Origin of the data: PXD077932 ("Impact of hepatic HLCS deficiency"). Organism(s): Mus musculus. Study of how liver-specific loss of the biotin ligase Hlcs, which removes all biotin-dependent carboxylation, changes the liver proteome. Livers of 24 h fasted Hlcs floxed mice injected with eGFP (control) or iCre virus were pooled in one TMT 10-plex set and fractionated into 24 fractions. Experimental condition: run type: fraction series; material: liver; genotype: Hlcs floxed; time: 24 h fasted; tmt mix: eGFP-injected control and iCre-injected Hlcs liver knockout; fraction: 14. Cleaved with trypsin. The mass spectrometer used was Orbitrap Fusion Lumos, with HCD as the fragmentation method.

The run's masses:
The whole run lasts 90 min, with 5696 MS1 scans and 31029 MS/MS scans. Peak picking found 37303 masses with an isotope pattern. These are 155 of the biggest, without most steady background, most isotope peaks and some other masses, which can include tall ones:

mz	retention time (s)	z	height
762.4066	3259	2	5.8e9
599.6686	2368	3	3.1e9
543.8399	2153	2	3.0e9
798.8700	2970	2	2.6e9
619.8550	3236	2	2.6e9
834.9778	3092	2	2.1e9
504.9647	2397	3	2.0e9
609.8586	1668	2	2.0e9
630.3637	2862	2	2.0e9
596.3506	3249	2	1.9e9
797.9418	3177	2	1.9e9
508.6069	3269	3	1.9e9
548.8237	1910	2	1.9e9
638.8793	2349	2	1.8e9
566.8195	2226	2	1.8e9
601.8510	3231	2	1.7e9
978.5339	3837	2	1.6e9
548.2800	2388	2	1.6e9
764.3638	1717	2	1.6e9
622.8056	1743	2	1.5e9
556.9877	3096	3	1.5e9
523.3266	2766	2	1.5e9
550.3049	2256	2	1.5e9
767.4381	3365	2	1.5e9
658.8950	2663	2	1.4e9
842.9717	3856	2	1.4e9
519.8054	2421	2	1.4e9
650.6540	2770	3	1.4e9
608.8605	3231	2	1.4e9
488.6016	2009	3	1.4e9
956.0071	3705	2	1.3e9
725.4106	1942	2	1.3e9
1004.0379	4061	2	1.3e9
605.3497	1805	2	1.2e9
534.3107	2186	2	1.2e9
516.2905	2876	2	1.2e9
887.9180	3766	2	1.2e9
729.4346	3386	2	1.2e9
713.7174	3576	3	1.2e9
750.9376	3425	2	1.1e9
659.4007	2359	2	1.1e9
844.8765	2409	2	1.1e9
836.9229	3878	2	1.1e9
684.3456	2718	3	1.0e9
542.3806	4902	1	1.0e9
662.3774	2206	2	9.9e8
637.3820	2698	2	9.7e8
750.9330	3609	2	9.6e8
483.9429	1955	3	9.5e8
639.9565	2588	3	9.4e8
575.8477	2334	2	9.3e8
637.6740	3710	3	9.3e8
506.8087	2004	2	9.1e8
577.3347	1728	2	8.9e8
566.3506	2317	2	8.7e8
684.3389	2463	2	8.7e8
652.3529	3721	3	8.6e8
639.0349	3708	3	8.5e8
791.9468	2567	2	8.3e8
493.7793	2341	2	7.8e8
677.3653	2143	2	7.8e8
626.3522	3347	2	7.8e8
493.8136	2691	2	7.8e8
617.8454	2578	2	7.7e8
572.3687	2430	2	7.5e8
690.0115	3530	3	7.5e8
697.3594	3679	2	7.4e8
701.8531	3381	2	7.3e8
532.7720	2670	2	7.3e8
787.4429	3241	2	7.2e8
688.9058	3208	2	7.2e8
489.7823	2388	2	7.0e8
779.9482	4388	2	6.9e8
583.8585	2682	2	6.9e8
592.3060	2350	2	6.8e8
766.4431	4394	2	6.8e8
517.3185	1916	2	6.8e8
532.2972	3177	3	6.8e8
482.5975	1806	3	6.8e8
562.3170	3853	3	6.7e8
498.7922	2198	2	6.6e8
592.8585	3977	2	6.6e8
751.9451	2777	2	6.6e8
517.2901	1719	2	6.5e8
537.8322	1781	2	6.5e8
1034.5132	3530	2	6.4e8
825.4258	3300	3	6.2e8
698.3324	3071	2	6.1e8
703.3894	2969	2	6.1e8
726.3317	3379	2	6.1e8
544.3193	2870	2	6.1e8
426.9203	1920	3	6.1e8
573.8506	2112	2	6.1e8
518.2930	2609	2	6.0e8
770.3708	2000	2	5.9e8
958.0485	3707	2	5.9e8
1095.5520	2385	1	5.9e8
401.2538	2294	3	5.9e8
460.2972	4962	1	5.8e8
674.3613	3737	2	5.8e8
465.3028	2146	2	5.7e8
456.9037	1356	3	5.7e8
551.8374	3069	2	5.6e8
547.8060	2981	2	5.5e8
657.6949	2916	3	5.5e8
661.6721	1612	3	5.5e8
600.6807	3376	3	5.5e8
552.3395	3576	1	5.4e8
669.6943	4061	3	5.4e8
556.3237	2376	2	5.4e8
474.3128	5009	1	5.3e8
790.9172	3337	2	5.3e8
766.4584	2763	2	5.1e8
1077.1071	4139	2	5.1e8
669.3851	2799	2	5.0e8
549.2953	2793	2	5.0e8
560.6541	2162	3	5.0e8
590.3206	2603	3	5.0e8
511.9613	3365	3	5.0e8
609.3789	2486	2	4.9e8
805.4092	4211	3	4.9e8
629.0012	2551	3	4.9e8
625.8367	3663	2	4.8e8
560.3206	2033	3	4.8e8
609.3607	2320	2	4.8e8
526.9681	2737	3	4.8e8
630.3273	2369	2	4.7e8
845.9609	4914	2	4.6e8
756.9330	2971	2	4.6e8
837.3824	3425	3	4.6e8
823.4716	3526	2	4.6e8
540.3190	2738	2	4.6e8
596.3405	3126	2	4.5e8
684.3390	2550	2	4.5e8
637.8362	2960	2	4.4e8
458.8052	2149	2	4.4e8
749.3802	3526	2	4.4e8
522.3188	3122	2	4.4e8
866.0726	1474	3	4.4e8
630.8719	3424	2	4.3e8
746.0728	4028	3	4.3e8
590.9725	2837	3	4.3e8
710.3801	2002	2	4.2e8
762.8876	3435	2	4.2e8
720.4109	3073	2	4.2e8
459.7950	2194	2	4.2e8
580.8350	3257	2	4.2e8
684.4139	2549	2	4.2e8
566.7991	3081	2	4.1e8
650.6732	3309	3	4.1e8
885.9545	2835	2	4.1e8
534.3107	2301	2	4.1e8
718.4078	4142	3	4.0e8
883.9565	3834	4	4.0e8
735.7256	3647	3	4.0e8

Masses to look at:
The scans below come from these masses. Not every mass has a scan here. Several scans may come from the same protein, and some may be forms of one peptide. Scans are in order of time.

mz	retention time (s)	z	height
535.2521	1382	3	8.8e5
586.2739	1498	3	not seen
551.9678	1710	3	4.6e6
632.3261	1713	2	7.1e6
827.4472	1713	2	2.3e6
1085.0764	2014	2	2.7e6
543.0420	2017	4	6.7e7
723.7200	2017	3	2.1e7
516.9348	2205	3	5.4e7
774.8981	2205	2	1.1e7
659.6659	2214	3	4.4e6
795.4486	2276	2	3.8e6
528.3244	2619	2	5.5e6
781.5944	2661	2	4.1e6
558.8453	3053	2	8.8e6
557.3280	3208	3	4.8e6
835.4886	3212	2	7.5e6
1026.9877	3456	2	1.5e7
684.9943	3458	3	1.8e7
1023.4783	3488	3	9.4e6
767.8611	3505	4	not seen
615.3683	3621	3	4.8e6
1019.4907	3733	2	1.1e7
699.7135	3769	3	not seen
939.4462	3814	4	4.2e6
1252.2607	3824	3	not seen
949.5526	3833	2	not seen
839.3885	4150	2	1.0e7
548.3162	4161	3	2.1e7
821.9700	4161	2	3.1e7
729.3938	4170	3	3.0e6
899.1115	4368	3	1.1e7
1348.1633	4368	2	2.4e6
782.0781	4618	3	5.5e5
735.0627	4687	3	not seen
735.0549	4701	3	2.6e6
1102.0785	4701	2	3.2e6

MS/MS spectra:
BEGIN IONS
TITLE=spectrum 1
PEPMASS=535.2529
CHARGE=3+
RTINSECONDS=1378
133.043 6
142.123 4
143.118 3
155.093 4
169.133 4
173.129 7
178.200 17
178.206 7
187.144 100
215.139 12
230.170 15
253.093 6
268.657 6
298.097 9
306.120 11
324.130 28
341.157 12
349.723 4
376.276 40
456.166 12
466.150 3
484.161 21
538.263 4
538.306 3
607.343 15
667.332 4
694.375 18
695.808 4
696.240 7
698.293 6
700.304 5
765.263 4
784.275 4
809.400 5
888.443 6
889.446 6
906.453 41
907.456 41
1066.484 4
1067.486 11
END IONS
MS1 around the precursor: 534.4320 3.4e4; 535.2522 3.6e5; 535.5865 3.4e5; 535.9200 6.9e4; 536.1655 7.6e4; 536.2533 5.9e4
Fragment annotation: 187.144 is a2; 907.456 is y6 isotope; 906.453 is y6; 376.276 is y1; 324.130 is int. ADH; 484.161 is int. ADHC[Carbamidomethyl]; 694.375 is y4; 230.170 is cleaved tag; 607.343 is y3; 215.139 is b2; 298.097 is int. HC[Carbamidomethyl]; 253.093 is int. DH; 889.446 is y6-H2O isotope; 268.657 is y2++; 133.043 is imm C(cam); 888.443 is y6-H2O; 698.293 is b6; 809.400 is y5; 1066.484 is y7; 538.263 is b5
Likeliest peptide: TIADHC[Carbamidomethyl]PDSAC[Carbamidomethyl]K[TMT6plex]
Est. probability: 99%
Protein: Catenin alpha-1 (Ctnna1, P26231)

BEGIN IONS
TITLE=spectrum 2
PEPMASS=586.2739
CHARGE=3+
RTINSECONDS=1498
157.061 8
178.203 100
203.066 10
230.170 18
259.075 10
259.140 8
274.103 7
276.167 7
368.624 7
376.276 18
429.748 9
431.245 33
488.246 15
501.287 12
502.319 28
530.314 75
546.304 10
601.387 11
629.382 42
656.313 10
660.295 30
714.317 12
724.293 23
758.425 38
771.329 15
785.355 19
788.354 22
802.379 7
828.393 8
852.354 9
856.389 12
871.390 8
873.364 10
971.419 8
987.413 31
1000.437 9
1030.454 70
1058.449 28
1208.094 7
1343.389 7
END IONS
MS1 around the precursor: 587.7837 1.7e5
Fragment annotation: 530.314 is b4; 629.382 is b5; 758.425 is b6; 431.245 is b3; 660.295 is y6-CH4SO; 502.319 is a4; 724.293 is y6; 788.354 is y7-CH4SO; 230.170 is cleaved tag; 488.246 is y4-CH4SO; 601.387 is a5; 852.354 is y7; 259.140 is y2-NH3; 276.167 is y2
Likeliest peptide: [TMT6plex]-GGSVVEM[Oxidation]QGDEM[Oxidation]TR
Est. probability: 99%
Protein: Isocitrate dehydrogenase [NADP] cytoplasmic (Idh1, O88844)

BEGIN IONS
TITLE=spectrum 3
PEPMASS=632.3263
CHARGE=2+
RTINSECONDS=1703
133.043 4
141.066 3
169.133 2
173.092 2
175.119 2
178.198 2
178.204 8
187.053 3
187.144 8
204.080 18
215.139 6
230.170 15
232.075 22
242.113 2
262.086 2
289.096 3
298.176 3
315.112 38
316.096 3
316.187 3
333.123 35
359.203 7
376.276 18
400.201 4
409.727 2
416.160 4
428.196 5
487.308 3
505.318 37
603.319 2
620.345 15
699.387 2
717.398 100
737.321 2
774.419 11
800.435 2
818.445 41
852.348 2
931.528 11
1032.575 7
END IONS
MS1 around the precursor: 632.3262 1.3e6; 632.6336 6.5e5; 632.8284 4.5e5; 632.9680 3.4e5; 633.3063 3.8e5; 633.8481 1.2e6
Fragment annotation: 717.398 is y4; 818.445 is y5; 315.112 is b3-H2O; 505.318 is y2; 333.123 is b3; 232.075 is b2; 204.080 is a2; 376.276 is y1; 230.170 is cleaved tag; 620.345 is y3; 931.528 is y6; 187.144 is int. TI-CO; 1032.575 is y7; 359.203 is y4++; 215.139 is int. TI; 428.196 is b4-H2O; 133.043 is a1; 316.187 is int. TIT; 487.308 is y2-H2O; 298.176 is int. TIT-H2O; 800.435 is y5-H2O; 699.387 is y4-H2O; 409.727 is y5++; 603.319 is y3-NH3; 173.092 is int. AT
Likeliest peptide: C[Carbamidomethyl]ATITPDEK[TMT6plex]
Est. probability: 99%
Protein: Isocitrate dehydrogenase [NADP] cytoplasmic (Idh1, O88844)

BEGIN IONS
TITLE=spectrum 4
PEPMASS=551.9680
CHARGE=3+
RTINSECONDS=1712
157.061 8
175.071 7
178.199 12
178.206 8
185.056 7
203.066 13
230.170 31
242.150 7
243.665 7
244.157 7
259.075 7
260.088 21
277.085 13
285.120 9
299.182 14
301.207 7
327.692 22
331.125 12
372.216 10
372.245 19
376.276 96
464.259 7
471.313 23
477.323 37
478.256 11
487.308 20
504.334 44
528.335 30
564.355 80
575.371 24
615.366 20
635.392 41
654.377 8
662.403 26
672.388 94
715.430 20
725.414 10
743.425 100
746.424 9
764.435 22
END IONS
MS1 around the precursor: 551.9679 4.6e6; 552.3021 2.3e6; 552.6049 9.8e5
Fragment annotation: 743.425 is b7; 376.276 is y1; 672.388 is b6; 564.355 is y3; 635.392 is y4; 477.323 is y2; 230.170 is cleaved tag; 528.335 is b4; 471.313 is b3; 764.435 is y5; 715.430 is a7; 615.366 is b5; 372.245 is b2; 277.085 is int. M[Oxidation]E; 725.414 is b7-H2O; 746.424 is y5-H2O; 654.377 is b6-H2O; 301.207 is b1; 259.075 is int. M[Oxidation]E-H2O
Likeliest peptide: [TMT6plex]-AAVGSGAM[Oxidation]EASTK[TMT6plex]
Est. probability: 99%
Protein: TLC domain-containing protein 4 (Tlcd4, Q8CGF5)

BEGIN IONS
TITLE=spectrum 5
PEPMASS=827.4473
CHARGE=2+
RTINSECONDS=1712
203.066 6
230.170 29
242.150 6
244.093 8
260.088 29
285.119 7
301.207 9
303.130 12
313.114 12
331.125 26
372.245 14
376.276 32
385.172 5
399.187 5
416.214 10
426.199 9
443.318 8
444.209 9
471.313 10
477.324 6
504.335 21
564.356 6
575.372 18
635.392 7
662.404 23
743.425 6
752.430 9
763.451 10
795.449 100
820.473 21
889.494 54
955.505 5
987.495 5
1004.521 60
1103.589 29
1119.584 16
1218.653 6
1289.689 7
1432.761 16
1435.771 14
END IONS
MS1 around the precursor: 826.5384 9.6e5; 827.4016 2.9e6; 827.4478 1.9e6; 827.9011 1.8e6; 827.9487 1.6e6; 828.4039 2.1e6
Same neutral mass as scan 4, at another charge and at about the same time. Recurring here: scan 4's b1, b2, b3, b7, y1, y2, y3 and y4.
Fragment annotation: 795.449 is precursor-CH4SO++; 376.276 is y1; 230.170 is cleaved tag; 1119.584 is y10-CH4SO; 372.245 is b2; 471.313 is b3; 301.207 is b1; 443.318 is a3; 1289.689 is y12-CH4SO; 635.392 is y4; 1218.653 is y11-CH4SO; 564.356 is y3; 743.425 is b7; 477.324 is y2; 955.505 is b9-CH4SO
Likeliest peptide: [TMT6plex]-AAVGSGAM[Oxidation]EASTK[TMT6plex]
Est. probability: 90%
Protein: TLC domain-containing protein 4 (Tlcd4, Q8CGF5)

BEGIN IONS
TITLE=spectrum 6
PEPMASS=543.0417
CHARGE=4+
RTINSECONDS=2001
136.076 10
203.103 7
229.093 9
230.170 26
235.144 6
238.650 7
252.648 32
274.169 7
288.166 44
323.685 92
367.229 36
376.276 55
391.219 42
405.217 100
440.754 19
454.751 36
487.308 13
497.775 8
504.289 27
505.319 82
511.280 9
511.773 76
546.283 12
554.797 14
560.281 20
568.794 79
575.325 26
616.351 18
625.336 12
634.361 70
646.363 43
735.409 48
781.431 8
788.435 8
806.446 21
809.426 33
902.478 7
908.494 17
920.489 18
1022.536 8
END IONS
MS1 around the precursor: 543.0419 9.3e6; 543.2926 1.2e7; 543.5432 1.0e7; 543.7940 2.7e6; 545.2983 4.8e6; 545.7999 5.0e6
Fragment annotation: 405.217 is b5++; 323.685 is b4++; 505.319 is y2; 568.794 is b8++; 511.773 is b7++; 634.361 is y3; 376.276 is y1; 735.409 is y4; 288.166 is b3++; 646.363 is b4; 367.229 is b1; 454.751 is b6++; 809.426 is b5; 252.648 is b2++; 504.289 is b2; 575.325 is b3; 230.170 is cleaved tag; 806.446 is y5; 560.281 is b8-NH3++; 920.489 is y6; 616.351 is y3-H2O; 908.494 is b6; 487.308 is y2-H2O; 625.336 is b9++; 136.076 is imm Y; 229.093 is int. NN; 1022.536 is b7; 788.435 is y5-H2O; 781.431 is a5; 902.478 is y6-H2O
Likeliest peptide: [TMT6plex]-HHAAYVNNLNATEEK[TMT6plex]
Est. probability: 99%
Protein: Superoxide dismutase [Mn], mitochondrial (Sod2, P09671)

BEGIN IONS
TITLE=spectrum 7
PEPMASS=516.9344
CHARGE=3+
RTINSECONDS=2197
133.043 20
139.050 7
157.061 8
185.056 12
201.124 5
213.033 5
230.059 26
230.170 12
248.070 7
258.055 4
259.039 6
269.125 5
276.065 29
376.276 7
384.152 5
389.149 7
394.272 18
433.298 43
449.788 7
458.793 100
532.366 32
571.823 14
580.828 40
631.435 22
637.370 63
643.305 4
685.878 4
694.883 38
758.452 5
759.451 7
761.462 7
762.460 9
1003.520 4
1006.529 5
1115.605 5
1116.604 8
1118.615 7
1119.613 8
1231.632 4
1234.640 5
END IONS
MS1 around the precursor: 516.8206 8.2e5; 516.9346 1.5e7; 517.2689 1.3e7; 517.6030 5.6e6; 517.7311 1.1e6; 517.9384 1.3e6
Fragment annotation: 458.793 is y6++; 637.370 is y9++; 433.298 is y2; 580.828 is y8++; 694.883 is y10++; 532.366 is y3; 276.065 is b2; 631.435 is y4; 133.043 is a1; 394.272 is y5++; 571.823 is y8-H2O++; 230.170 is cleaved tag; 449.788 is y6-H2O++; 248.070 is a2; 389.149 is b3; 376.276 is y1; 258.055 is b2-H2O; 685.878 is y10-H2O++
Likeliest peptide: C[Carbamidomethyl]DLEDERVVGK[TMT6plex]
Est. probability: 99%
Protein: Ras-related protein Rap-1b (Rap1b, Q99JI6) (or a close relative)

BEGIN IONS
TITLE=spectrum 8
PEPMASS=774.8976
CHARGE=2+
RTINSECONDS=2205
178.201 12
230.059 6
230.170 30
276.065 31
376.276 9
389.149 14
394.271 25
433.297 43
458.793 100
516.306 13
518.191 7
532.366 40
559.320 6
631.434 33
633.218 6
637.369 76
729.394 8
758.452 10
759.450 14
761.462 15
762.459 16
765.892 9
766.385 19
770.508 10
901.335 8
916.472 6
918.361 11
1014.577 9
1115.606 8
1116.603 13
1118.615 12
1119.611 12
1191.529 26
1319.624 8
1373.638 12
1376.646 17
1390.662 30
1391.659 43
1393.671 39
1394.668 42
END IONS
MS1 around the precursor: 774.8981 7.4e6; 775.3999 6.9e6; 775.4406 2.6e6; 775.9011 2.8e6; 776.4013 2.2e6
Same neutral mass as scan 7, at another charge and at about the same time. The peaks in common include that scan's b3, y1, y2, y3, y4, y5++, y6++ and y9++.
Fragment annotation: 458.793 is y6++; 637.369 is y9++; 433.297 is y2; 532.366 is y3; 631.434 is y4; 276.065 is b2; 230.170 is cleaved tag; 394.271 is y5++; 766.385 is precursor-NH3++; 389.149 is b3; 516.306 is y7++; 918.361 is b7; 770.508 is y5-NH3; 1014.577 is y7-NH3; 376.276 is y1; 765.892 is precursor-H2O++; 901.335 is b7-NH3; 518.191 is b4; 633.218 is b5
Likeliest peptide: C[Carbamidomethyl]DLEDERVVGK[TMT6plex]
Est. probability: 99%
Protein: Ras-related protein Rap-1b (Rap1b, Q99JI6) (or a close relative)

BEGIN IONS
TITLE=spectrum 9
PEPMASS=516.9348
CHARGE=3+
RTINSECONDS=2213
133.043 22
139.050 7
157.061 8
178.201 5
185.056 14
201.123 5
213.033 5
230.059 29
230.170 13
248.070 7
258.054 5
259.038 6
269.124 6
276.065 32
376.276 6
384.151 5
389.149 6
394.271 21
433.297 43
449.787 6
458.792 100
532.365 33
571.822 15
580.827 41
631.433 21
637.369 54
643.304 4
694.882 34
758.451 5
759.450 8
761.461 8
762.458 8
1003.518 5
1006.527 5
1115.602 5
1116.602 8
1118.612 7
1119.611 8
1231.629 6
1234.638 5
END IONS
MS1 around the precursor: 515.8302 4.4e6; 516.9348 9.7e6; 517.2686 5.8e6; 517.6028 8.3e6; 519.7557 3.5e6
The same precursor as scan 7 and at about the same time. Recurring here: that scan's y2, y3, y4, y5++, y6++, y8++, y9++ and y10++.
Fragment annotation: 458.792 is y6++; 637.369 is y9++; 433.297 is y2; 580.827 is y8++; 694.882 is y10++; 532.365 is y3; 276.065 is b2; 133.043 is a1; 394.271 is y5++; 631.433 is y4; 571.822 is y8-H2O++; 230.170 is cleaved tag; 248.070 is a2; 449.787 is y6-H2O++; 389.149 is b3; 376.276 is y1; 258.054 is b2-H2O
Likeliest peptide: C[Carbamidomethyl]DLEDERVVGK[TMT6plex]
Est. probability: 99%
Protein: Ras-related protein Rap-1b (Rap1b, Q99JI6) (or a close relative)

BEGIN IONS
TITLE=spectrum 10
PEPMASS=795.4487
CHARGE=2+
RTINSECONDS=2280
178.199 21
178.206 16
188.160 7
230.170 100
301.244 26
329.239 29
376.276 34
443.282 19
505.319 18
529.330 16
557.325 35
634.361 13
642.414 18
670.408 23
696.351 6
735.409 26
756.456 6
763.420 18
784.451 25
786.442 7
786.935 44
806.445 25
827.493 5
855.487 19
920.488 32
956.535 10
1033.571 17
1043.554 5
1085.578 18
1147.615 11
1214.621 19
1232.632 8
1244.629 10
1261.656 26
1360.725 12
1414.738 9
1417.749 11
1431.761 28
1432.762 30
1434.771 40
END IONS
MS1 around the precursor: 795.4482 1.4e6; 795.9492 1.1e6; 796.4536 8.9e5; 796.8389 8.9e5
Relative to scan 6, the neutral mass is about 579.25 Da lighter. The peaks in common include that scan's y1, y2, y3, y4, y5 and y6. Shifted by that mass: that scan's b6 to 329.239 (b1 here), b7 to 443.282 (b2 here).
Fragment annotation: 230.170 is cleaved tag; 786.935 is precursor-NH3++; 557.325 is b3; 376.276 is y1; 920.488 is y6; 329.239 is b1; 1261.656 is y9; 735.409 is y4; 301.244 is a1; 784.451 is b5; 806.445 is y5; 670.408 is b4; 443.282 is b2; 855.487 is b6; 1214.621 is b9; 505.319 is y2; 642.414 is a4; 1085.578 is b8; 1033.571 is y7; 529.330 is a3; 634.361 is y3; 1147.615 is y8; 956.535 is b7; 1244.629 is y9-NH3; 786.442 is precursor-H2O++; 756.456 is a5; 827.493 is a6
Likeliest peptide: [TMT6plex]-VNNLNATEEK[TMT6plex]
Est. probability: 99%
Protein: Superoxide dismutase [Mn], mitochondrial (Sod2, P09671)

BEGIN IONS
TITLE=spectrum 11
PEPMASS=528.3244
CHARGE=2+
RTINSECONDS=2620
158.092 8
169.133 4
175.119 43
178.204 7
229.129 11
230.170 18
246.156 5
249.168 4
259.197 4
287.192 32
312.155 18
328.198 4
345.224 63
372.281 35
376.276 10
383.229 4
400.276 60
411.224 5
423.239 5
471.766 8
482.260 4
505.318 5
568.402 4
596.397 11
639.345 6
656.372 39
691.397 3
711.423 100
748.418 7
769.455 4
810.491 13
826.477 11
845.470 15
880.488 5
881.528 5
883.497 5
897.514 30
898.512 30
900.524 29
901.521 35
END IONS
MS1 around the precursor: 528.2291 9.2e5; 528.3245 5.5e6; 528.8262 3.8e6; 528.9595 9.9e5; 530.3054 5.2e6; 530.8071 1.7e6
Fragment annotation: 711.423 is b5; 345.224 is y3; 400.276 is b2; 175.119 is y1; 656.372 is y6; 372.281 is a2; 287.192 is b1; 230.170 is cleaved tag; 312.155 is int. PVD; 810.491 is b6; 596.397 is b4; 229.129 is y2-NH3; 158.092 is y1-NH3; 639.345 is y6-NH3; 881.528 is b7; 411.224 is int. PVDV; 246.156 is y2; 482.260 is int. PVDVA; 259.197 is a1; 769.455 is y7; 568.402 is a4; 328.198 is y3-NH3
Likeliest peptide: [TMT6plex]-GIPVDVAR
Est. probability: 99%
Protein: Selenocysteine lyase (Scly, Q9JLI6)

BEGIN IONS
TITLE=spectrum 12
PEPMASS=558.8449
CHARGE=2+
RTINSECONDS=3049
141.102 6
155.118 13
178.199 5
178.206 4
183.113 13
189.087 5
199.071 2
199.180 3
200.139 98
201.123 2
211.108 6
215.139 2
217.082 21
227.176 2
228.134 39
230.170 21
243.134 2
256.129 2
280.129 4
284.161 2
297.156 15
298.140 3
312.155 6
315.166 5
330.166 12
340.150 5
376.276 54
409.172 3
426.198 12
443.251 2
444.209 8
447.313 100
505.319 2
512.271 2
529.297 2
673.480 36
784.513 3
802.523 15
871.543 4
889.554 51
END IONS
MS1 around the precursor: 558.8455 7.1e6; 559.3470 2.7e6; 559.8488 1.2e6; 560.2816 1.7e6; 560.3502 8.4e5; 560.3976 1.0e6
Fragment annotation: 447.313 is y2; 200.139 is a2; 376.276 is y1; 889.554 is y6; 228.134 is b2; 673.480 is y4; 230.170 is cleaved tag; 217.082 is int. SE; 297.156 is b3-H2O; 802.523 is y5; 183.113 is int. IS-H2O; 426.198 is b4-H2O; 330.166 is int. ISE; 444.209 is b4; 312.155 is int. ISE-H2O; 211.108 is b2-NH3; 315.166 is b3; 189.087 is int. SE-CO; 871.543 is y6-H2O; 298.140 is b3-NH3; 784.513 is y5-H2O; 199.180 is int. II-CO; 243.134 is int. EI; 199.071 is int. SE-H2O; 215.139 is int. EI-CO; 201.123 is int. IS; 227.176 is int. II; 443.251 is int. ISEI
Likeliest peptide: NISEIIAK[TMT6plex]
Est. probability: 99%
Protein: V-type proton ATPase subunit C 1 (Atp6v1c1, Q9Z1G3)

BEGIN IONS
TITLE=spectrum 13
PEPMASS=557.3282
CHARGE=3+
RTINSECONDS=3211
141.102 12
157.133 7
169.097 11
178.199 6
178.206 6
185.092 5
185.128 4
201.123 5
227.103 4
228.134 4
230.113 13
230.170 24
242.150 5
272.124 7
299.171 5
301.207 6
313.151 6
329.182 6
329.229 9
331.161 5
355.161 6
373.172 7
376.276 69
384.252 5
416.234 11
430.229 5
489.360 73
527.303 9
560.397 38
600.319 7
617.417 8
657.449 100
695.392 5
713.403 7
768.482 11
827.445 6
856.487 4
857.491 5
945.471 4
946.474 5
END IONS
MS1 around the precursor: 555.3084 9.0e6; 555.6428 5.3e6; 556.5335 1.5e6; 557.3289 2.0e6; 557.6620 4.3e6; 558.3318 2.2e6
Fragment annotation: 657.449 is y4; 489.360 is y2; 376.276 is y1; 560.397 is y3; 230.170 is cleaved tag; 230.113 is int. TQ; 141.102 is int. PA-CO; 169.097 is int. PA; 768.482 is y5-NH3; 329.229 is y4++; 157.133 is int. AL-CO; 373.172 is b4; 272.124 is b3; 355.161 is b4-H2O; 313.151 is int. TTQ-H2O; 329.182 is int. TQV; 299.171 is int. QVA; 242.150 is int. LQ; 201.123 is int. VT; 430.229 is int. VTTQ; 331.161 is int. TTQ; 228.134 is int. QV; 185.128 is int. AL
Likeliest peptide: GDVTTQVALQPALK[TMT6plex]
Est. probability: 90%
Protein: Superoxide dismutase [Mn], mitochondrial (Sod2, P09671)

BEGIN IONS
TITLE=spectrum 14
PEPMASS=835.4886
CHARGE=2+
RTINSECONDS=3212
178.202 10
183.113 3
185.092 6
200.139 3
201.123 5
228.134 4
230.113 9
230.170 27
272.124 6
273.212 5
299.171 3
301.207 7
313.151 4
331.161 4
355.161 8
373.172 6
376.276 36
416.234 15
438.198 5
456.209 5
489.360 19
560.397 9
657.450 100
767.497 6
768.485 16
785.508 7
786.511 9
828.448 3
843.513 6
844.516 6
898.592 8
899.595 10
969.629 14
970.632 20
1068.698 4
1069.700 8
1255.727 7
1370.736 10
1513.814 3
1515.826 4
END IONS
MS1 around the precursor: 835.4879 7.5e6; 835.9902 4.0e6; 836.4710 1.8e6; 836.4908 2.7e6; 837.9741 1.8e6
The same neutral mass as scan 13, in a different charge state and at about the same time. Shared peaks include scan 13's b3, b4, y1, y2, y3 and y4.
Fragment annotation: 657.450 is y4; 376.276 is y1; 230.170 is cleaved tag; 489.360 is y2; 768.485 is y5-NH3; 969.629 is y7; 230.113 is int. TQ; 560.397 is y3; 898.592 is y6; 355.161 is b4-H2O; 785.508 is y5; 272.124 is b3; 373.172 is b4; 456.209 is b5-H2O; 201.123 is int. VT; 1068.698 is y8; 313.151 is int. TTQ-H2O; 228.134 is int. QV; 331.161 is int. TTQ; 299.171 is int. QVA; 183.113 is int. VT-H2O; 200.139 is int. QV-CO
Likeliest peptide: GDVTTQVALQPALK[TMT6plex]
Est. probability: 99%
Protein: Superoxide dismutase [Mn], mitochondrial (Sod2, P09671)

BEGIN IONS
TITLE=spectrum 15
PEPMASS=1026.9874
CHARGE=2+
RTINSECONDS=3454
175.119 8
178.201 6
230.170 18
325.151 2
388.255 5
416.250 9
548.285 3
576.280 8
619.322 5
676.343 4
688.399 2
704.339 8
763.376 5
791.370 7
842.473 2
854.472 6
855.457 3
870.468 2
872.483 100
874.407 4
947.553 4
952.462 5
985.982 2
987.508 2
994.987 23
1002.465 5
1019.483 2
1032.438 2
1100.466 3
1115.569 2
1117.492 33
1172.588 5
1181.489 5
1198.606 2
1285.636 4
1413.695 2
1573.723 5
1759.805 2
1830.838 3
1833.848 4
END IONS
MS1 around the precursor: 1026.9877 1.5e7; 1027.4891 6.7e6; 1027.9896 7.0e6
Fragment annotation: 872.483 is y8; 1117.492 is b7-CH4SO; 994.987 is precursor-CH4SO++; 230.170 is cleaved tag; 416.250 is b1; 175.119 is y1; 704.339 is b3; 576.280 is b2; 791.370 is b4; 854.472 is y8-H2O; 763.376 is a4; 1002.465 is b6-CH4SO; 388.255 is a1; 1573.723 is y14-CH4SO; 1181.489 is b7; 676.343 is a3; 874.407 is b5-CH4SO; 1285.636 is y12-CH4SO; 548.285 is a2; 855.457 is y8-NH3; 688.399 is y6; 1198.606 is y11-CH4SO; 987.508 is y9; 1413.695 is y13-CH4SO; 1115.569 is y10
Likeliest peptide: [TMT6plex]-WC[Carbamidomethyl]QSM[Oxidation]QDPSASLLER
Est. probability: 99%
Protein: Peroxisomal carnitine O-octanoyltransferase (Crot, Q9DC50)

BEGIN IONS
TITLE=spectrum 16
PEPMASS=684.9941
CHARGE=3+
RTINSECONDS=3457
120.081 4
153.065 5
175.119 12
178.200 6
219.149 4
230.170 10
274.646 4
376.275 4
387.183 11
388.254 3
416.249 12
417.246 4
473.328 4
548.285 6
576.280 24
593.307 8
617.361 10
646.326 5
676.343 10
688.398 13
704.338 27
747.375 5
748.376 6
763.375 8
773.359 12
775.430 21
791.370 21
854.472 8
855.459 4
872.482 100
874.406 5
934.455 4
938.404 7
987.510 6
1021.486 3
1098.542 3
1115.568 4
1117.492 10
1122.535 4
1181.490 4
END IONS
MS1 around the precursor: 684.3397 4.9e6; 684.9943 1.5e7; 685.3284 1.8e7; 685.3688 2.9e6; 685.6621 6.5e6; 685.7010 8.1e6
The same neutral mass as scan 15, in a different charge state and at about the same time. Shared peaks include that scan's b3, b4, b7, y1, y6, y8, y9 and y10.
Fragment annotation: 872.482 is y8; 704.338 is b3; 576.280 is b2; 791.370 is b4; 775.430 is y7; 688.398 is y6; 416.249 is b1; 175.119 is y1; 773.359 is b4-H2O; 1117.492 is b7-CH4SO; 230.170 is cleaved tag; 676.343 is a3; 617.361 is y5; 763.375 is a4; 854.472 is y8-H2O; 938.404 is b5; 548.285 is a2; 987.510 is y9; 874.406 is b5-CH4SO; 855.459 is y8-NH3; 1115.568 is y10; 1181.490 is b7; 417.246 is y3; 388.254 is a1; 1098.542 is y10-NH3
Likeliest peptide: [TMT6plex]-WC[Carbamidomethyl]QSM[Oxidation]QDPSASLLER
Est. probability: 99%
Protein: Peroxisomal carnitine O-octanoyltransferase (Crot, Q9DC50)

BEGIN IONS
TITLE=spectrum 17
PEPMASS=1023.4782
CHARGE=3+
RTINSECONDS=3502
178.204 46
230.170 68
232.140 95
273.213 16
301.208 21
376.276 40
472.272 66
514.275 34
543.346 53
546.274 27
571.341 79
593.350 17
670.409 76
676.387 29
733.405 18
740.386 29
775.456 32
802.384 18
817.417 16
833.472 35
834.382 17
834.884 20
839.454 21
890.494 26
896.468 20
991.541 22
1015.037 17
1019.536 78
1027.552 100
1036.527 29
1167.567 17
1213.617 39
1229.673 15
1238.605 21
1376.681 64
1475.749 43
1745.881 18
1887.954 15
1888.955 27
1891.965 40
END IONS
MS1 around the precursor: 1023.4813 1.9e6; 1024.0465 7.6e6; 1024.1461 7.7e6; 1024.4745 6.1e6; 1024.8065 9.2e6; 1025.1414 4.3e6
Fragment annotation: 230.170 is cleaved tag; 376.276 is y1; 775.456 is b5-CH4SO; 740.386 is b4; 676.387 is b4-CH4SO; 546.274 is b7++; 839.454 is b5; 1238.605 is b8; 834.884 is b13++ isotope; 896.468 is y5; 733.405 is y4; 1167.567 is y8-CH4SO; 834.382 is b13++; 593.350 is b3
Likeliest peptide: [TMT6plex]-VTYM[Oxidation]VHDFEEGGGVAM[Oxidation]GMYNQDK[TMT6plex]
Est. probability: 65%
Other possibilities: [TMT6plex]-VTYM[Oxidation]VHDFEEGGGVAMGM[Oxidation]YNQDK[TMT6plex] (confidence 25%)
These differ only in where the modification sits.
Protein: Isocitrate dehydrogenase [NADP] cytoplasmic (Idh1, O88844)
Looks chimeric with: [TMT6plex]-AGNVVYGEPIAAGLGTDGR, charge 2, m/z 1023.54; its peaks: 232.140 is y2; 472.272 is b3; 571.341 is b4; 670.409 is b5; 817.417 is y9; 833.472 is b6; 890.494 is b7; 1019.536 is b8; 1027.552 is y11; 1213.617 is y13; 1229.673 is b10; 1376.681 is y14; 1475.749 is y15; 1745.881 is y18

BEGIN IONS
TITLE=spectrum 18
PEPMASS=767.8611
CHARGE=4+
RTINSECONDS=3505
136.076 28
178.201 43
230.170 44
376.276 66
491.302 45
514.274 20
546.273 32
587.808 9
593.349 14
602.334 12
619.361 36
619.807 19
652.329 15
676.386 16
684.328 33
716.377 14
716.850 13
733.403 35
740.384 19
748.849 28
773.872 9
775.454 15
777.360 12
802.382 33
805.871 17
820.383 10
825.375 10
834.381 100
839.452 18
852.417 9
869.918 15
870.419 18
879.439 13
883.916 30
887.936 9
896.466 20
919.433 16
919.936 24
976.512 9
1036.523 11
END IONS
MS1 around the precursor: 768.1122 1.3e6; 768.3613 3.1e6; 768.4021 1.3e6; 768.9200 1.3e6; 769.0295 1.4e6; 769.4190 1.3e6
Fragment annotation: 834.381 is b13++; 376.276 is y1; 491.302 is y2; 230.170 is cleaved tag; 619.361 is y3; 733.403 is y4; 684.328 is b9++; 546.273 is b7++; 883.916 is b14++; 136.076 is imm Y; 748.849 is b10++; 919.936 is b15++ isotope; 896.466 is y5; 740.384 is b4; 619.807 is b8++; 839.452 is b5; 805.871 is b12++; 919.433 is b15++; 676.386 is b4-CH4SO; 775.454 is b5-CH4SO; 593.349 is b3; 716.377 is y4-NH3; 879.439 is y5-NH3; 602.334 is y3-NH3; 777.360 is b11++; 825.375 is b13-H2O++; 976.512 is b6
Likeliest peptide: [TMT6plex]-VTYM[Oxidation]VHDFEEGGGVAM[Oxidation]GMYNQDK[TMT6plex]
Est. probability: 70%
Other possibilities: [TMT6plex]-VTYM[Oxidation]VHDFEEGGGVAMGM[Oxidation]YNQDK[TMT6plex] (confidence 30%)
These differ only in where the modification sits.
Protein: Isocitrate dehydrogenase [NADP] cytoplasmic (Idh1, O88844)

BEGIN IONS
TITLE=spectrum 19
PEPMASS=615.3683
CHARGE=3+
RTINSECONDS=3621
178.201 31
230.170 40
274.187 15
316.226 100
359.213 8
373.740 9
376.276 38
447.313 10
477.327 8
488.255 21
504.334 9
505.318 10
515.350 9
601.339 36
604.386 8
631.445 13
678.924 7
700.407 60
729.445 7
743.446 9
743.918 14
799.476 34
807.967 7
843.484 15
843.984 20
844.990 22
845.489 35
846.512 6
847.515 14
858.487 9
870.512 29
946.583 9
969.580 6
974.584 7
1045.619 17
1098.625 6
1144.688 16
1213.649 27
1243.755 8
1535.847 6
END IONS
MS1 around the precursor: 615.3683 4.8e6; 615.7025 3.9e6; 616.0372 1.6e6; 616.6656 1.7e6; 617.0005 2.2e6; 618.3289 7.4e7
Fragment annotation: 316.226 is y3++; 700.407 is b4; 230.170 is cleaved tag; 376.276 is y1; 601.339 is b3; 799.476 is b5; 870.512 is b6; 1213.649 is b9; 488.255 is b2; 1045.619 is y7; 1144.688 is y8; 631.445 is y3; 515.350 is y2-NH3; 858.487 is y5-NH3; 743.446 is y11++; 373.740 is y4++; 1243.755 is y9; 359.213 is b1; 974.584 is y6; 678.924 is y10++; 729.445 is y4-NH3; 1098.625 is b8; 969.580 is b7
Likeliest peptide: [TMT6plex]-EELVVAVEDVRK[TMT6plex]
Est. probability: 99%
Protein: Catenin alpha-1 (Ctnna1, P26231)

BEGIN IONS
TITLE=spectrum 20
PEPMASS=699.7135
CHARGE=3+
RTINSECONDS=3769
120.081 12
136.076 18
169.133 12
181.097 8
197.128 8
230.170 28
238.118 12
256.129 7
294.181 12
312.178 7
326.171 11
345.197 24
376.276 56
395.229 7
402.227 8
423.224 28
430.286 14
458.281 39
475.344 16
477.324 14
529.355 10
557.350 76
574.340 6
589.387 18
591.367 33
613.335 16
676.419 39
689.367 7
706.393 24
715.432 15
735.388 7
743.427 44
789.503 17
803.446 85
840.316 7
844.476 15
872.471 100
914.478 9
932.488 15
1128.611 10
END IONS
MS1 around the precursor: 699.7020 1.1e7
Fragment annotation: 872.471 is b5; 803.446 is y5; 557.350 is b3; 376.276 is y1; 743.427 is b4; 458.281 is b2; 591.367 is y3; 230.170 is cleaved tag; 423.224 is int. EPPV; 345.197 is b1; 706.393 is y4; 613.335 is y9++; 932.488 is y6; 715.432 is a4; 844.476 is a5; 430.286 is a2; 477.324 is y2; 169.133 is int. PV-CO; 294.181 is int. PPV; 326.171 is int. PVE; 529.355 is a3; 1128.611 is y8; 914.478 is y6-H2O; 402.227 is y5++; 197.128 is int. PV; 689.367 is y4-NH3; 574.340 is y3-NH3
Likeliest peptide: [TMT6plex]-DIVWEPPVEPDNTK[TMT6plex]
Est. probability: 99%
Protein: Inter alpha-trypsin inhibitor, heavy chain 4 (Itih4, A6X935)

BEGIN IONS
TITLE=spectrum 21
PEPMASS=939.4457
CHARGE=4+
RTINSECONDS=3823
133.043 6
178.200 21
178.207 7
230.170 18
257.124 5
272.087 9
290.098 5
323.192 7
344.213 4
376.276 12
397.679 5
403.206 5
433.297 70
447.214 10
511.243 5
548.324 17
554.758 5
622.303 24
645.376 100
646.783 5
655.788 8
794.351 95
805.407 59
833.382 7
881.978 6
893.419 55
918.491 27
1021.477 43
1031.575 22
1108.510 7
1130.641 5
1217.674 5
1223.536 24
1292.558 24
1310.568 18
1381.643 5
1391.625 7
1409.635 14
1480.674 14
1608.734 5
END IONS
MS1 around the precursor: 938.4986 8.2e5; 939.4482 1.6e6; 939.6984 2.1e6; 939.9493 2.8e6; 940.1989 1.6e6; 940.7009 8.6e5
Fragment annotation: 645.376 is y4; 794.351 is b5; 433.297 is y2; 805.407 is y5; 893.419 is b6; 1021.477 is b7; 918.491 is y6; 622.303 is b3; 1223.536 is b9; 1292.558 is b10-H2O; 1031.575 is y7; 1310.568 is b10; 230.170 is cleaved tag; 548.324 is y3; 1480.674 is b12; 1409.635 is b11; 376.276 is y1; 272.087 is int. SDS-H2O; 1391.625 is b11-H2O; 323.192 is y4++; 1108.510 is b8; 133.043 is imm C(cam); 1130.641 is y8; 1217.674 is y9; 1381.643 is a11; 290.098 is int. SDS; 1608.734 is b13; 403.206 is y5++; 257.124 is int. AQG; 344.213 is b1
Likeliest peptide: [TMT6plex]-NYDGDVQSDSVAQGYGSLGM[Oxidation]M[Oxidation]TSVLIC[Carbamidomethyl]PDGK[TMT6plex]
Est. probability: 99%
Protein: Isocitrate dehydrogenase [NADP] cytoplasmic (Idh1, O88844)

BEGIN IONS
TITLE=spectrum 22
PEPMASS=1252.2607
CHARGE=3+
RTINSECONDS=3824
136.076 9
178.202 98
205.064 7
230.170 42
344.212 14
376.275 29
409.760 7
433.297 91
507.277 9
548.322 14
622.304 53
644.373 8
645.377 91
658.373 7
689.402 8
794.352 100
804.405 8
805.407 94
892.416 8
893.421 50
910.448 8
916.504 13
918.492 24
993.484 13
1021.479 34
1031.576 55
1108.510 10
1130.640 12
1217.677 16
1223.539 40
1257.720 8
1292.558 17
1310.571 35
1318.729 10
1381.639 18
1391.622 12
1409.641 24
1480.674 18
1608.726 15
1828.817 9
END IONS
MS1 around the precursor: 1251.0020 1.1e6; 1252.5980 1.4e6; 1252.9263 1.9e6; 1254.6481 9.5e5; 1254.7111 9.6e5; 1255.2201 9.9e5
The same neutral mass as scan 21, at another charge and at about the same time. The peaks in common include scan 21's y2, y3, y4, y5, y6, y7, y8 and y9.
Fragment annotation: 794.352 is b5; 805.407 is y5; 645.377 is y4; 433.297 is y2; 1031.576 is y7; 622.304 is b3; 893.421 is b6; 230.170 is cleaved tag; 1223.539 is b9; 1310.571 is b10; 1021.479 is b7; 376.275 is y1; 1409.641 is b11; 918.492 is y6; 1381.639 is a11; 1480.674 is b12; 1292.558 is b10-H2O; 1217.677 is y9; 1608.726 is b13; 548.322 is y3; 344.212 is b1; 993.484 is a7; 1130.640 is y8; 1391.622 is b11-H2O; 1108.510 is b8; 1318.729 is y10; 1828.817 is b15; 136.076 is imm Y; 507.277 is b2; 205.064 is int. GM[Oxidation]
Likeliest peptide: [TMT6plex]-NYDGDVQSDSVAQGYGSLGM[Oxidation]M[Oxidation]TSVLIC[Carbamidomethyl]PDGK[TMT6plex]
Est. probability: 99%
Protein: Isocitrate dehydrogenase [NADP] cytoplasmic (Idh1, O88844)

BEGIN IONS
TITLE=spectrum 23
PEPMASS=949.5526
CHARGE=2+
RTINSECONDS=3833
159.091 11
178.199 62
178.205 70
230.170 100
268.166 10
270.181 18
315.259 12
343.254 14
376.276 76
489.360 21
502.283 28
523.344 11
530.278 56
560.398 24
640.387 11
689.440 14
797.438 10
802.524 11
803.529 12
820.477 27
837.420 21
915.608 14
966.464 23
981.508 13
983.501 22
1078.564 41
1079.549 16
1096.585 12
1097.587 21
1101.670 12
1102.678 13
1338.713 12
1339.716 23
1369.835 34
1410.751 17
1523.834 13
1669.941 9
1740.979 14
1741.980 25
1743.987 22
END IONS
Fragment annotation: 230.170 is cleaved tag; 376.276 is y1; 530.278 is b4; 502.283 is a4; 560.398 is y3; 983.501 is b8; 489.360 is y2; 1079.549 is b9-NH3; 915.608 is y6; 689.440 is y4; 1102.678 is y8 isotope; 1096.585 is b9; 1101.670 is y8; 1338.713 is b11; 802.524 is y5; 797.438 is b6
Likeliest peptide: [TMT6plex]-GGGEPK[Acetyl]GELLEAIK[TMT6plex]
Est. probability: 85%
Protein: Superoxide dismutase [Mn], mitochondrial (Sod2, P09671)

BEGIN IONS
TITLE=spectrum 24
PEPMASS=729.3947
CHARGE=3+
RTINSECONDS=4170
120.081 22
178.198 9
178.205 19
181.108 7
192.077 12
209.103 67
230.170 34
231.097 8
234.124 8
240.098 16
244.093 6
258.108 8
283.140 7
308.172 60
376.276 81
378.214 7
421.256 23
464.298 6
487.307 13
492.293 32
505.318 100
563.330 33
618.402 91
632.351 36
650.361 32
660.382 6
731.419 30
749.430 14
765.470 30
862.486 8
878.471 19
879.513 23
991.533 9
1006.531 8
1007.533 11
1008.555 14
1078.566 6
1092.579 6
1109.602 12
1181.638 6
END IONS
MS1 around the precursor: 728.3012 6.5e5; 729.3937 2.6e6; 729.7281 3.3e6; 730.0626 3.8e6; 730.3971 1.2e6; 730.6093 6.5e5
Fragment annotation: 505.318 is y2; 618.402 is y3; 376.276 is y1; 209.103 is b2; 308.172 is b3; 632.351 is b7-H2O; 230.170 is cleaved tag; 563.330 is b6; 492.293 is b5; 650.361 is b7; 731.419 is b8-H2O; 765.470 is y4; 879.513 is y5; 421.256 is b4; 120.081 is imm F; 878.471 is b9; 240.098 is int. EQ-H2O; 749.430 is b8; 1008.555 is y6; 487.307 is y2-H2O; 1109.602 is y7; 991.533 is y6-NH3; 258.108 is int. EQ; 862.486 is y5-NH3; 231.097 is int. TE; 1006.531 is b10; 181.108 is a2; 1092.579 is y7-NH3; 464.298 is a5; 244.093 is int. EN
Likeliest peptide: AHVLAASVEQATENFLEK[TMT6plex]
Est. probability: 99%
Protein: Catenin alpha-1 (Ctnna1, P26231)

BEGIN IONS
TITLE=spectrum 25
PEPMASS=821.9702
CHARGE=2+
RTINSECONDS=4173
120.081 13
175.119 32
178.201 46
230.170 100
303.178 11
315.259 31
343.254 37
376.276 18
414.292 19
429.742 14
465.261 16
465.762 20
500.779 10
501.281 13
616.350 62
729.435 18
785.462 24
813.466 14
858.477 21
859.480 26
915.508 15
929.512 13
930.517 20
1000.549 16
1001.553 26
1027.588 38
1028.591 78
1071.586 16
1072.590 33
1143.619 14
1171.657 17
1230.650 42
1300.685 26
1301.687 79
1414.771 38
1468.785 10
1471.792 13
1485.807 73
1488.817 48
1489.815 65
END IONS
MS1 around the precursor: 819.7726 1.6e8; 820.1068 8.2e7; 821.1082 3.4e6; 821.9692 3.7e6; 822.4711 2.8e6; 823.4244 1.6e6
Fragment annotation: 230.170 is cleaved tag; 616.350 is b4; 1027.588 is y10; 343.254 is b1; 175.119 is y1; 315.259 is a1; 1300.685 is y13; 785.462 is y8; 858.477 is b6; 414.292 is b2; 729.435 is b5; 1000.549 is b8; 1071.586 is b9; 929.512 is b7
Likeliest peptide: [TMT6plex]-LASDIEAAAVQAVR
Est. probability: 99%
Protein: GDH/6PGL endoplasmic bifunctional protein (H6pd, Q8CFX1)

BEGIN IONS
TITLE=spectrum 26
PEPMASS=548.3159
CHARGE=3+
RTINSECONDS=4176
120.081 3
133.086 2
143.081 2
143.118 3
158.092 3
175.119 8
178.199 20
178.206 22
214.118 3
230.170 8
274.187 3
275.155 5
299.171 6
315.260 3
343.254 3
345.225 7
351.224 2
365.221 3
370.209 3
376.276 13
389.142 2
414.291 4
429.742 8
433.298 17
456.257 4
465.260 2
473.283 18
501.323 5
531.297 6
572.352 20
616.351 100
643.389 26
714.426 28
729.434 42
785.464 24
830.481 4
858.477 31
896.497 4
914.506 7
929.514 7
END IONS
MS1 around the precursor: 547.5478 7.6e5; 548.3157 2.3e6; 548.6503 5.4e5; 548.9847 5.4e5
The same neutral mass as scan 25, in a different charge state and at about the same time. Shared peaks include that scan's b1, b2, b4, b5, b6, b7, y1 and y8.
Fragment annotation: 616.351 is b4; 729.434 is b5; 858.477 is b6; 714.426 is y7; 643.389 is y6; 785.464 is y8; 572.352 is y5; 473.283 is y4; 230.170 is cleaved tag; 175.119 is y1; 345.225 is y3; 914.506 is y9; 929.514 is b7; 299.171 is int. AVQ; 501.323 is b3; 456.257 is y4-NH3; 896.497 is y9-H2O; 414.291 is b2; 830.481 is a6; 370.209 is int. AAVQ; 274.187 is y2; 343.254 is b1; 158.092 is y1-NH3; 214.118 is int. AAA; 315.260 is a1; 143.081 is int. AA
Likeliest peptide: [TMT6plex]-LASDIEAAAVQAVR
Est. probability: 99%
Protein: GDH/6PGL endoplasmic bifunctional protein (H6pd, Q8CFX1)

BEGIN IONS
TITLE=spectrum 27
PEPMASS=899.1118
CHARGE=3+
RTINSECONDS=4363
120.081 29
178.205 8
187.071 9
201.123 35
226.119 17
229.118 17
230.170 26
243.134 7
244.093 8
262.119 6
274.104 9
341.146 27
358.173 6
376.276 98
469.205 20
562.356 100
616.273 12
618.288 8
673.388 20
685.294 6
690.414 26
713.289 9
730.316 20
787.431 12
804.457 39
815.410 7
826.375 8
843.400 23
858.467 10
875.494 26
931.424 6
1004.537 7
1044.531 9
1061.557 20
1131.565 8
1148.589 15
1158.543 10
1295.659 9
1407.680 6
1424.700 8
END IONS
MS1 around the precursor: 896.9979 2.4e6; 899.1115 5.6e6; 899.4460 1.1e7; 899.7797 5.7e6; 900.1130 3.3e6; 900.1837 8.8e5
Fragment annotation: 562.356 is y2; 376.276 is y1; 804.457 is y4; 201.123 is a2; 120.081 is imm F; 341.146 is int. PQD; 230.170 is cleaved tag; 875.494 is y5; 690.414 is y3; 673.388 is y3-NH3; 730.316 is int. PQDQFN; 469.205 is int. PQDQ; 1061.557 is y7; 226.119 is int. PQ; 229.118 is b2; 1148.589 is y8; 616.273 is int. PQDQF; 787.431 is y4-NH3; 1158.543 is b10; 858.467 is y5-NH3; 274.104 is int. SGE; 1295.659 is y9; 187.071 is int. GE; 1044.531 is y7-NH3; 244.093 is int. QD; 1131.565 is y8-NH3; 1424.700 is y10; 243.134 is int. IE; 1004.537 is y6; 1407.680 is y10-NH3; 262.119 is int. FN; 931.424 is b8
Likeliest peptide: DLSPQDQFNLIEFSGEANQWK[TMT6plex]
Est. probability: 99%
Protein: Inter alpha-trypsin inhibitor, heavy chain 4 (Itih4, A6X935)

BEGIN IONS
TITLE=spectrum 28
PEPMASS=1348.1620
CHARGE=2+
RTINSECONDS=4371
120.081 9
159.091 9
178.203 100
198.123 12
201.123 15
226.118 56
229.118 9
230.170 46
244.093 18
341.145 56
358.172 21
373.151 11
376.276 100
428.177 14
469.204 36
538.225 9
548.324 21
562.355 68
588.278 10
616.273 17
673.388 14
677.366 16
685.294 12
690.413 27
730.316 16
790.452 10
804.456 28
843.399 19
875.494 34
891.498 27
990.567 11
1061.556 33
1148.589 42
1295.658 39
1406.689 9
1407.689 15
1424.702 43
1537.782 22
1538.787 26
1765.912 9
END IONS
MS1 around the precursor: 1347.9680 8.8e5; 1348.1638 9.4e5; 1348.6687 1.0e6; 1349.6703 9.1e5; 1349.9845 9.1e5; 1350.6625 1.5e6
Same neutral mass as scan 27, at another charge and at about the same time. Shared peaks include that scan's y2, y3, y4, y5, y7, y8, y9 and y10.
Fragment annotation: 376.276 is y1; 562.355 is y2; 226.118 is int. PQ; 341.145 is int. PQD; 230.170 is cleaved tag; 1424.702 is y10; 1148.589 is y8; 1295.658 is y9; 469.204 is int. PQDQ; 875.494 is y5; 1061.556 is y7; 804.456 is y4; 690.413 is y3; 1538.787 is y11 isotope; 1537.782 is y11; 244.093 is int. QD; 616.273 is int. PQDQF; 730.316 is int. PQDQFN; 201.123 is a2; 1407.689 is y10-H2O isotope; 673.388 is y3-NH3; 428.177 is int. SPQD; 198.123 is int. PQ-CO; 159.091 is imm W; 1406.689 is y10-H2O; 229.118 is b2; 120.081 is imm F
Likeliest peptide: DLSPQDQFNLIEFSGEANQWK[TMT6plex]
Est. probability: 99%
Protein: Inter alpha-trypsin inhibitor, heavy chain 4 (Itih4, A6X935)

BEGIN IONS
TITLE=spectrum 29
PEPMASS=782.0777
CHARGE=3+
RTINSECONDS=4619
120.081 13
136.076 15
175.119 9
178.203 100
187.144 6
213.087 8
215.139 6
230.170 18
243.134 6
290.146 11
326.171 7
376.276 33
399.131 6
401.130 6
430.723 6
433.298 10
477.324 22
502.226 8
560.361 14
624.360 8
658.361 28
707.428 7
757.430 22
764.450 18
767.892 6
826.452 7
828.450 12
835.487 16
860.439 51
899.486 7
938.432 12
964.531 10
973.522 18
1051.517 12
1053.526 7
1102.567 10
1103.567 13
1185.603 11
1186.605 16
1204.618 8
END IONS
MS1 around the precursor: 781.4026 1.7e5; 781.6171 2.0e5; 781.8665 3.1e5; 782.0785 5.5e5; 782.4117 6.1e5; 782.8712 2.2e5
Fragment annotation: 860.439 is b6; 376.276 is y1; 658.361 is b4; 757.430 is b5; 477.324 is y2; 230.170 is cleaved tag; 764.450 is y5-CH4SO; 973.522 is b7; 835.487 is y6-CH4SO; 560.361 is y3-CH4SO; 120.081 is imm F; 1103.567 is b8 isotope; 828.450 is y5; 1185.603 is b9-H2O; 1102.567 is b8; 964.531 is y7-CH4SO; 624.360 is y3; 707.428 is y4-CH4SO; 899.486 is y6
Likeliest peptide: [TMT6plex]-ALEDVCIETIEAGFM[Oxidation]TK[TMT6plex]
Est. probability: 99%
Protein: Isocitrate dehydrogenase [NADP] cytoplasmic (Idh1, O88844)

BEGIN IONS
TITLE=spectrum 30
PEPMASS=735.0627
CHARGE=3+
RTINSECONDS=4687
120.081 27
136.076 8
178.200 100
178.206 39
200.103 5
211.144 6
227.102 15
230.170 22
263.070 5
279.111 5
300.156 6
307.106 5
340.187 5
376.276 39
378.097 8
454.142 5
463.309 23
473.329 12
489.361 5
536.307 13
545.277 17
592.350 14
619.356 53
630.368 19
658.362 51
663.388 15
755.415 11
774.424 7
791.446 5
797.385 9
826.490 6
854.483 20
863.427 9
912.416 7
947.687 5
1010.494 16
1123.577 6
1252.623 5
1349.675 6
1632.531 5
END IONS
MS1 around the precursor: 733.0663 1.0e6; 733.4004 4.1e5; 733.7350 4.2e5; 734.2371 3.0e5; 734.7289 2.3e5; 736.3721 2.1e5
Fragment annotation: 619.356 is y5; 658.362 is b4; 120.081 is imm F; 230.170 is cleaved tag; 854.483 is b6; 630.368 is a4; 545.277 is b3; 1010.494 is y8; 536.307 is int. PVPEL; 755.415 is b5; 863.427 is y7; 300.156 is int. EGL; 1349.675 is y11; 826.490 is a6; 1123.577 is y9; 340.187 is int. PEL; 1252.623 is y10
Likeliest peptide: [TMT6plex]-EEGLPVPELFEDPLFSR
Est. probability: 90%
Protein: Peroxisomal carnitine O-octanoyltransferase (Crot, Q9DC50)

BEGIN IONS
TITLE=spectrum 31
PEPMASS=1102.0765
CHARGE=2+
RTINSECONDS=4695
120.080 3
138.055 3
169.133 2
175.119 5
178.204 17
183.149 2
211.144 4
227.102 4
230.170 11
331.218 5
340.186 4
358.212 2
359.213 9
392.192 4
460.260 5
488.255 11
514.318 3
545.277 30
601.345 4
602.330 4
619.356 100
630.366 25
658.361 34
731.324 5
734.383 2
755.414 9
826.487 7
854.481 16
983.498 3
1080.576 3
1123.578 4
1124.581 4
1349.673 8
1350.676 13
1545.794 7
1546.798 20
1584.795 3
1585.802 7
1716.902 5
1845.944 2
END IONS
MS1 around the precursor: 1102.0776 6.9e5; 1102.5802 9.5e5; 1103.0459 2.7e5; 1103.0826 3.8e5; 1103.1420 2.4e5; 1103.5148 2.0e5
Same neutral mass as scan 30, in a different charge state and at about the same time. The peaks in common include scan 30's b3, b4, b5, b6, y5, y9 and y11.
Fragment annotation: 619.356 is y5; 658.361 is b4; 545.277 is b3; 630.366 is a4; 854.481 is b6; 488.255 is b2; 230.170 is cleaved tag; 359.213 is b1; 755.414 is b5; 1349.673 is y11; 826.487 is a6; 1545.794 is y13; 731.324 is int. PELFED; 460.260 is a2; 331.218 is a1; 175.119 is y1; 602.330 is y5-NH3; 227.102 is int. PE; 601.345 is y5-H2O; 211.144 is int. LP; 340.186 is int. PEL; 1124.581 is y9 isotope; 1123.578 is y9; 392.192 is y3-NH3; 1080.576 is b8; 1584.795 is b12; 120.080 is imm F; 734.383 is y6; 358.212 is int. PLF; 183.149 is int. LP-CO
Likeliest peptide: [TMT6plex]-EEGLPVPELFEDPLFSR
Est. probability: 99%
Protein: Peroxisomal carnitine O-octanoyltransferase (Crot, Q9DC50)

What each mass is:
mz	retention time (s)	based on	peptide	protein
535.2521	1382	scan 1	TIADHC[Carbamidomethyl]PDSAC[Carbamidomethyl]K[TMT6plex]	Ctnna1
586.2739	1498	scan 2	[TMT6plex]-GGSVVEM[Oxidation]QGDEM[Oxidation]TR	Idh1
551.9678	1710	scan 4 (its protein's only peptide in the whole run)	[TMT6plex]-AAVGSGAM[Oxidation]EASTK[TMT6plex]	Tlcd4 (rests on one peptide)
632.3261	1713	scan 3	C[Carbamidomethyl]ATITPDEK[TMT6plex]	Idh1
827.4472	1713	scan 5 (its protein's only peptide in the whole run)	[TMT6plex]-AAVGSGAM[Oxidation]EASTK[TMT6plex]	Tlcd4 (rests on one peptide)
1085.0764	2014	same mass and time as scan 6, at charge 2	[TMT6plex]-HHAAYVNNLNATEEK[TMT6plex]	Sod2
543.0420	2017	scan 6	[TMT6plex]-HHAAYVNNLNATEEK[TMT6plex]	Sod2
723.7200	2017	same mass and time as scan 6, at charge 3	[TMT6plex]-HHAAYVNNLNATEEK[TMT6plex]	Sod2
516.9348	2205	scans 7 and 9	C[Carbamidomethyl]DLEDERVVGK[TMT6plex]	Rap1b (or a close relative)
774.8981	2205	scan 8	C[Carbamidomethyl]DLEDERVVGK[TMT6plex]	Rap1b (or a close relative)
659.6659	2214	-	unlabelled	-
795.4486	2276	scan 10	[TMT6plex]-VNNLNATEEK[TMT6plex]	Sod2
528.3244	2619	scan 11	[TMT6plex]-GIPVDVAR	Scly
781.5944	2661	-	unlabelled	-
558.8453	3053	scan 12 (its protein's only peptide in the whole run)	NISEIIAK[TMT6plex]	Atp6v1c1 (rests on one peptide)
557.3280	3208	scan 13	GDVTTQVALQPALK[TMT6plex]	Sod2
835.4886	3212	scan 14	GDVTTQVALQPALK[TMT6plex]	Sod2
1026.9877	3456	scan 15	[TMT6plex]-WC[Carbamidomethyl]QSM[Oxidation]QDPSASLLER	Crot
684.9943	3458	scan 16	[TMT6plex]-WC[Carbamidomethyl]QSM[Oxidation]QDPSASLLER	Crot
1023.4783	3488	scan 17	[TMT6plex]-VTYM[Oxidation]VHDFEEGGGVAM[Oxidation]GMYNQDK[TMT6plex] (site uncertain)	Idh1
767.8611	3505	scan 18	[TMT6plex]-VTYM[Oxidation]VHDFEEGGGVAM[Oxidation]GMYNQDK[TMT6plex] (site uncertain)	Idh1
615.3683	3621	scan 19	[TMT6plex]-EELVVAVEDVRK[TMT6plex]	Ctnna1
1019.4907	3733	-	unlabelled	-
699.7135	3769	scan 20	[TMT6plex]-DIVWEPPVEPDNTK[TMT6plex]	Itih4
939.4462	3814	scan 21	[TMT6plex]-NYDGDVQSDSVAQGYGSLGM[Oxidation]M[Oxidation]TSVLIC[Carbamidomethyl]PDGK[TMT6plex]	Idh1
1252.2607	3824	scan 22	[TMT6plex]-NYDGDVQSDSVAQGYGSLGM[Oxidation]M[Oxidation]TSVLIC[Carbamidomethyl]PDGK[TMT6plex]	Idh1
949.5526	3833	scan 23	[TMT6plex]-GGGEPK[Acetyl]GELLEAIK[TMT6plex]	Sod2
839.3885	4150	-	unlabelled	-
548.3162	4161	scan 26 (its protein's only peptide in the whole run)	[TMT6plex]-LASDIEAAAVQAVR	H6pd (rests on one peptide)
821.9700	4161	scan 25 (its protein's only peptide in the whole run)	[TMT6plex]-LASDIEAAAVQAVR	H6pd (rests on one peptide)
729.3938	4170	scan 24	AHVLAASVEQATENFLEK[TMT6plex]	Ctnna1
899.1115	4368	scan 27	DLSPQDQFNLIEFSGEANQWK[TMT6plex]	Itih4
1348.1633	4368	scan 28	DLSPQDQFNLIEFSGEANQWK[TMT6plex]	Itih4
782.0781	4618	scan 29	[TMT6plex]-ALEDVCIETIEAGFM[Oxidation]TK[TMT6plex]	Idh1
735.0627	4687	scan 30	[TMT6plex]-EEGLPVPELFEDPLFSR	Crot
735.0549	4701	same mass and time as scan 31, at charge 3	[TMT6plex]-EEGLPVPELFEDPLFSR	Crot
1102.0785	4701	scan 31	[TMT6plex]-EEGLPVPELFEDPLFSR	Crot

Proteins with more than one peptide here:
- Scans 1, 19 and 24: 3 peptides of Catenin alpha-1 (Ctnna1, P26231). These scans cover residues 58-75, 88-99 and 762-773 of its 906 residues.
- Scans 2, 3, 17, 18, 21, 22 and 29: 5 peptides of Isocitrate dehydrogenase [NADP] cytoplasmic (Idh1, O88844). These scans cover residues 7-20, 73-81, 165-187, 271-301 and 358-374 of its 414 residues.
- Scans 6, 10, 13, 14 and 23: 4 peptides of Superoxide dismutase [Mn], mitochondrial (Sod2, P09671). These scans cover residues 54-68, 76-89 and 109-122 of its 222 residues.
- Scans 15, 16, 30 and 31: 2 peptides of Peroxisomal carnitine O-octanoyltransferase (Crot, Q9DC50). These scans cover residues 465-479 and 516-532 of its 612 residues.
- Scans 20, 27 and 28: 2 peptides of Inter alpha-trypsin inhibitor, heavy chain 4 (Itih4, A6X935). These scans cover residues 303-323 and 893-906 of its 942 residues.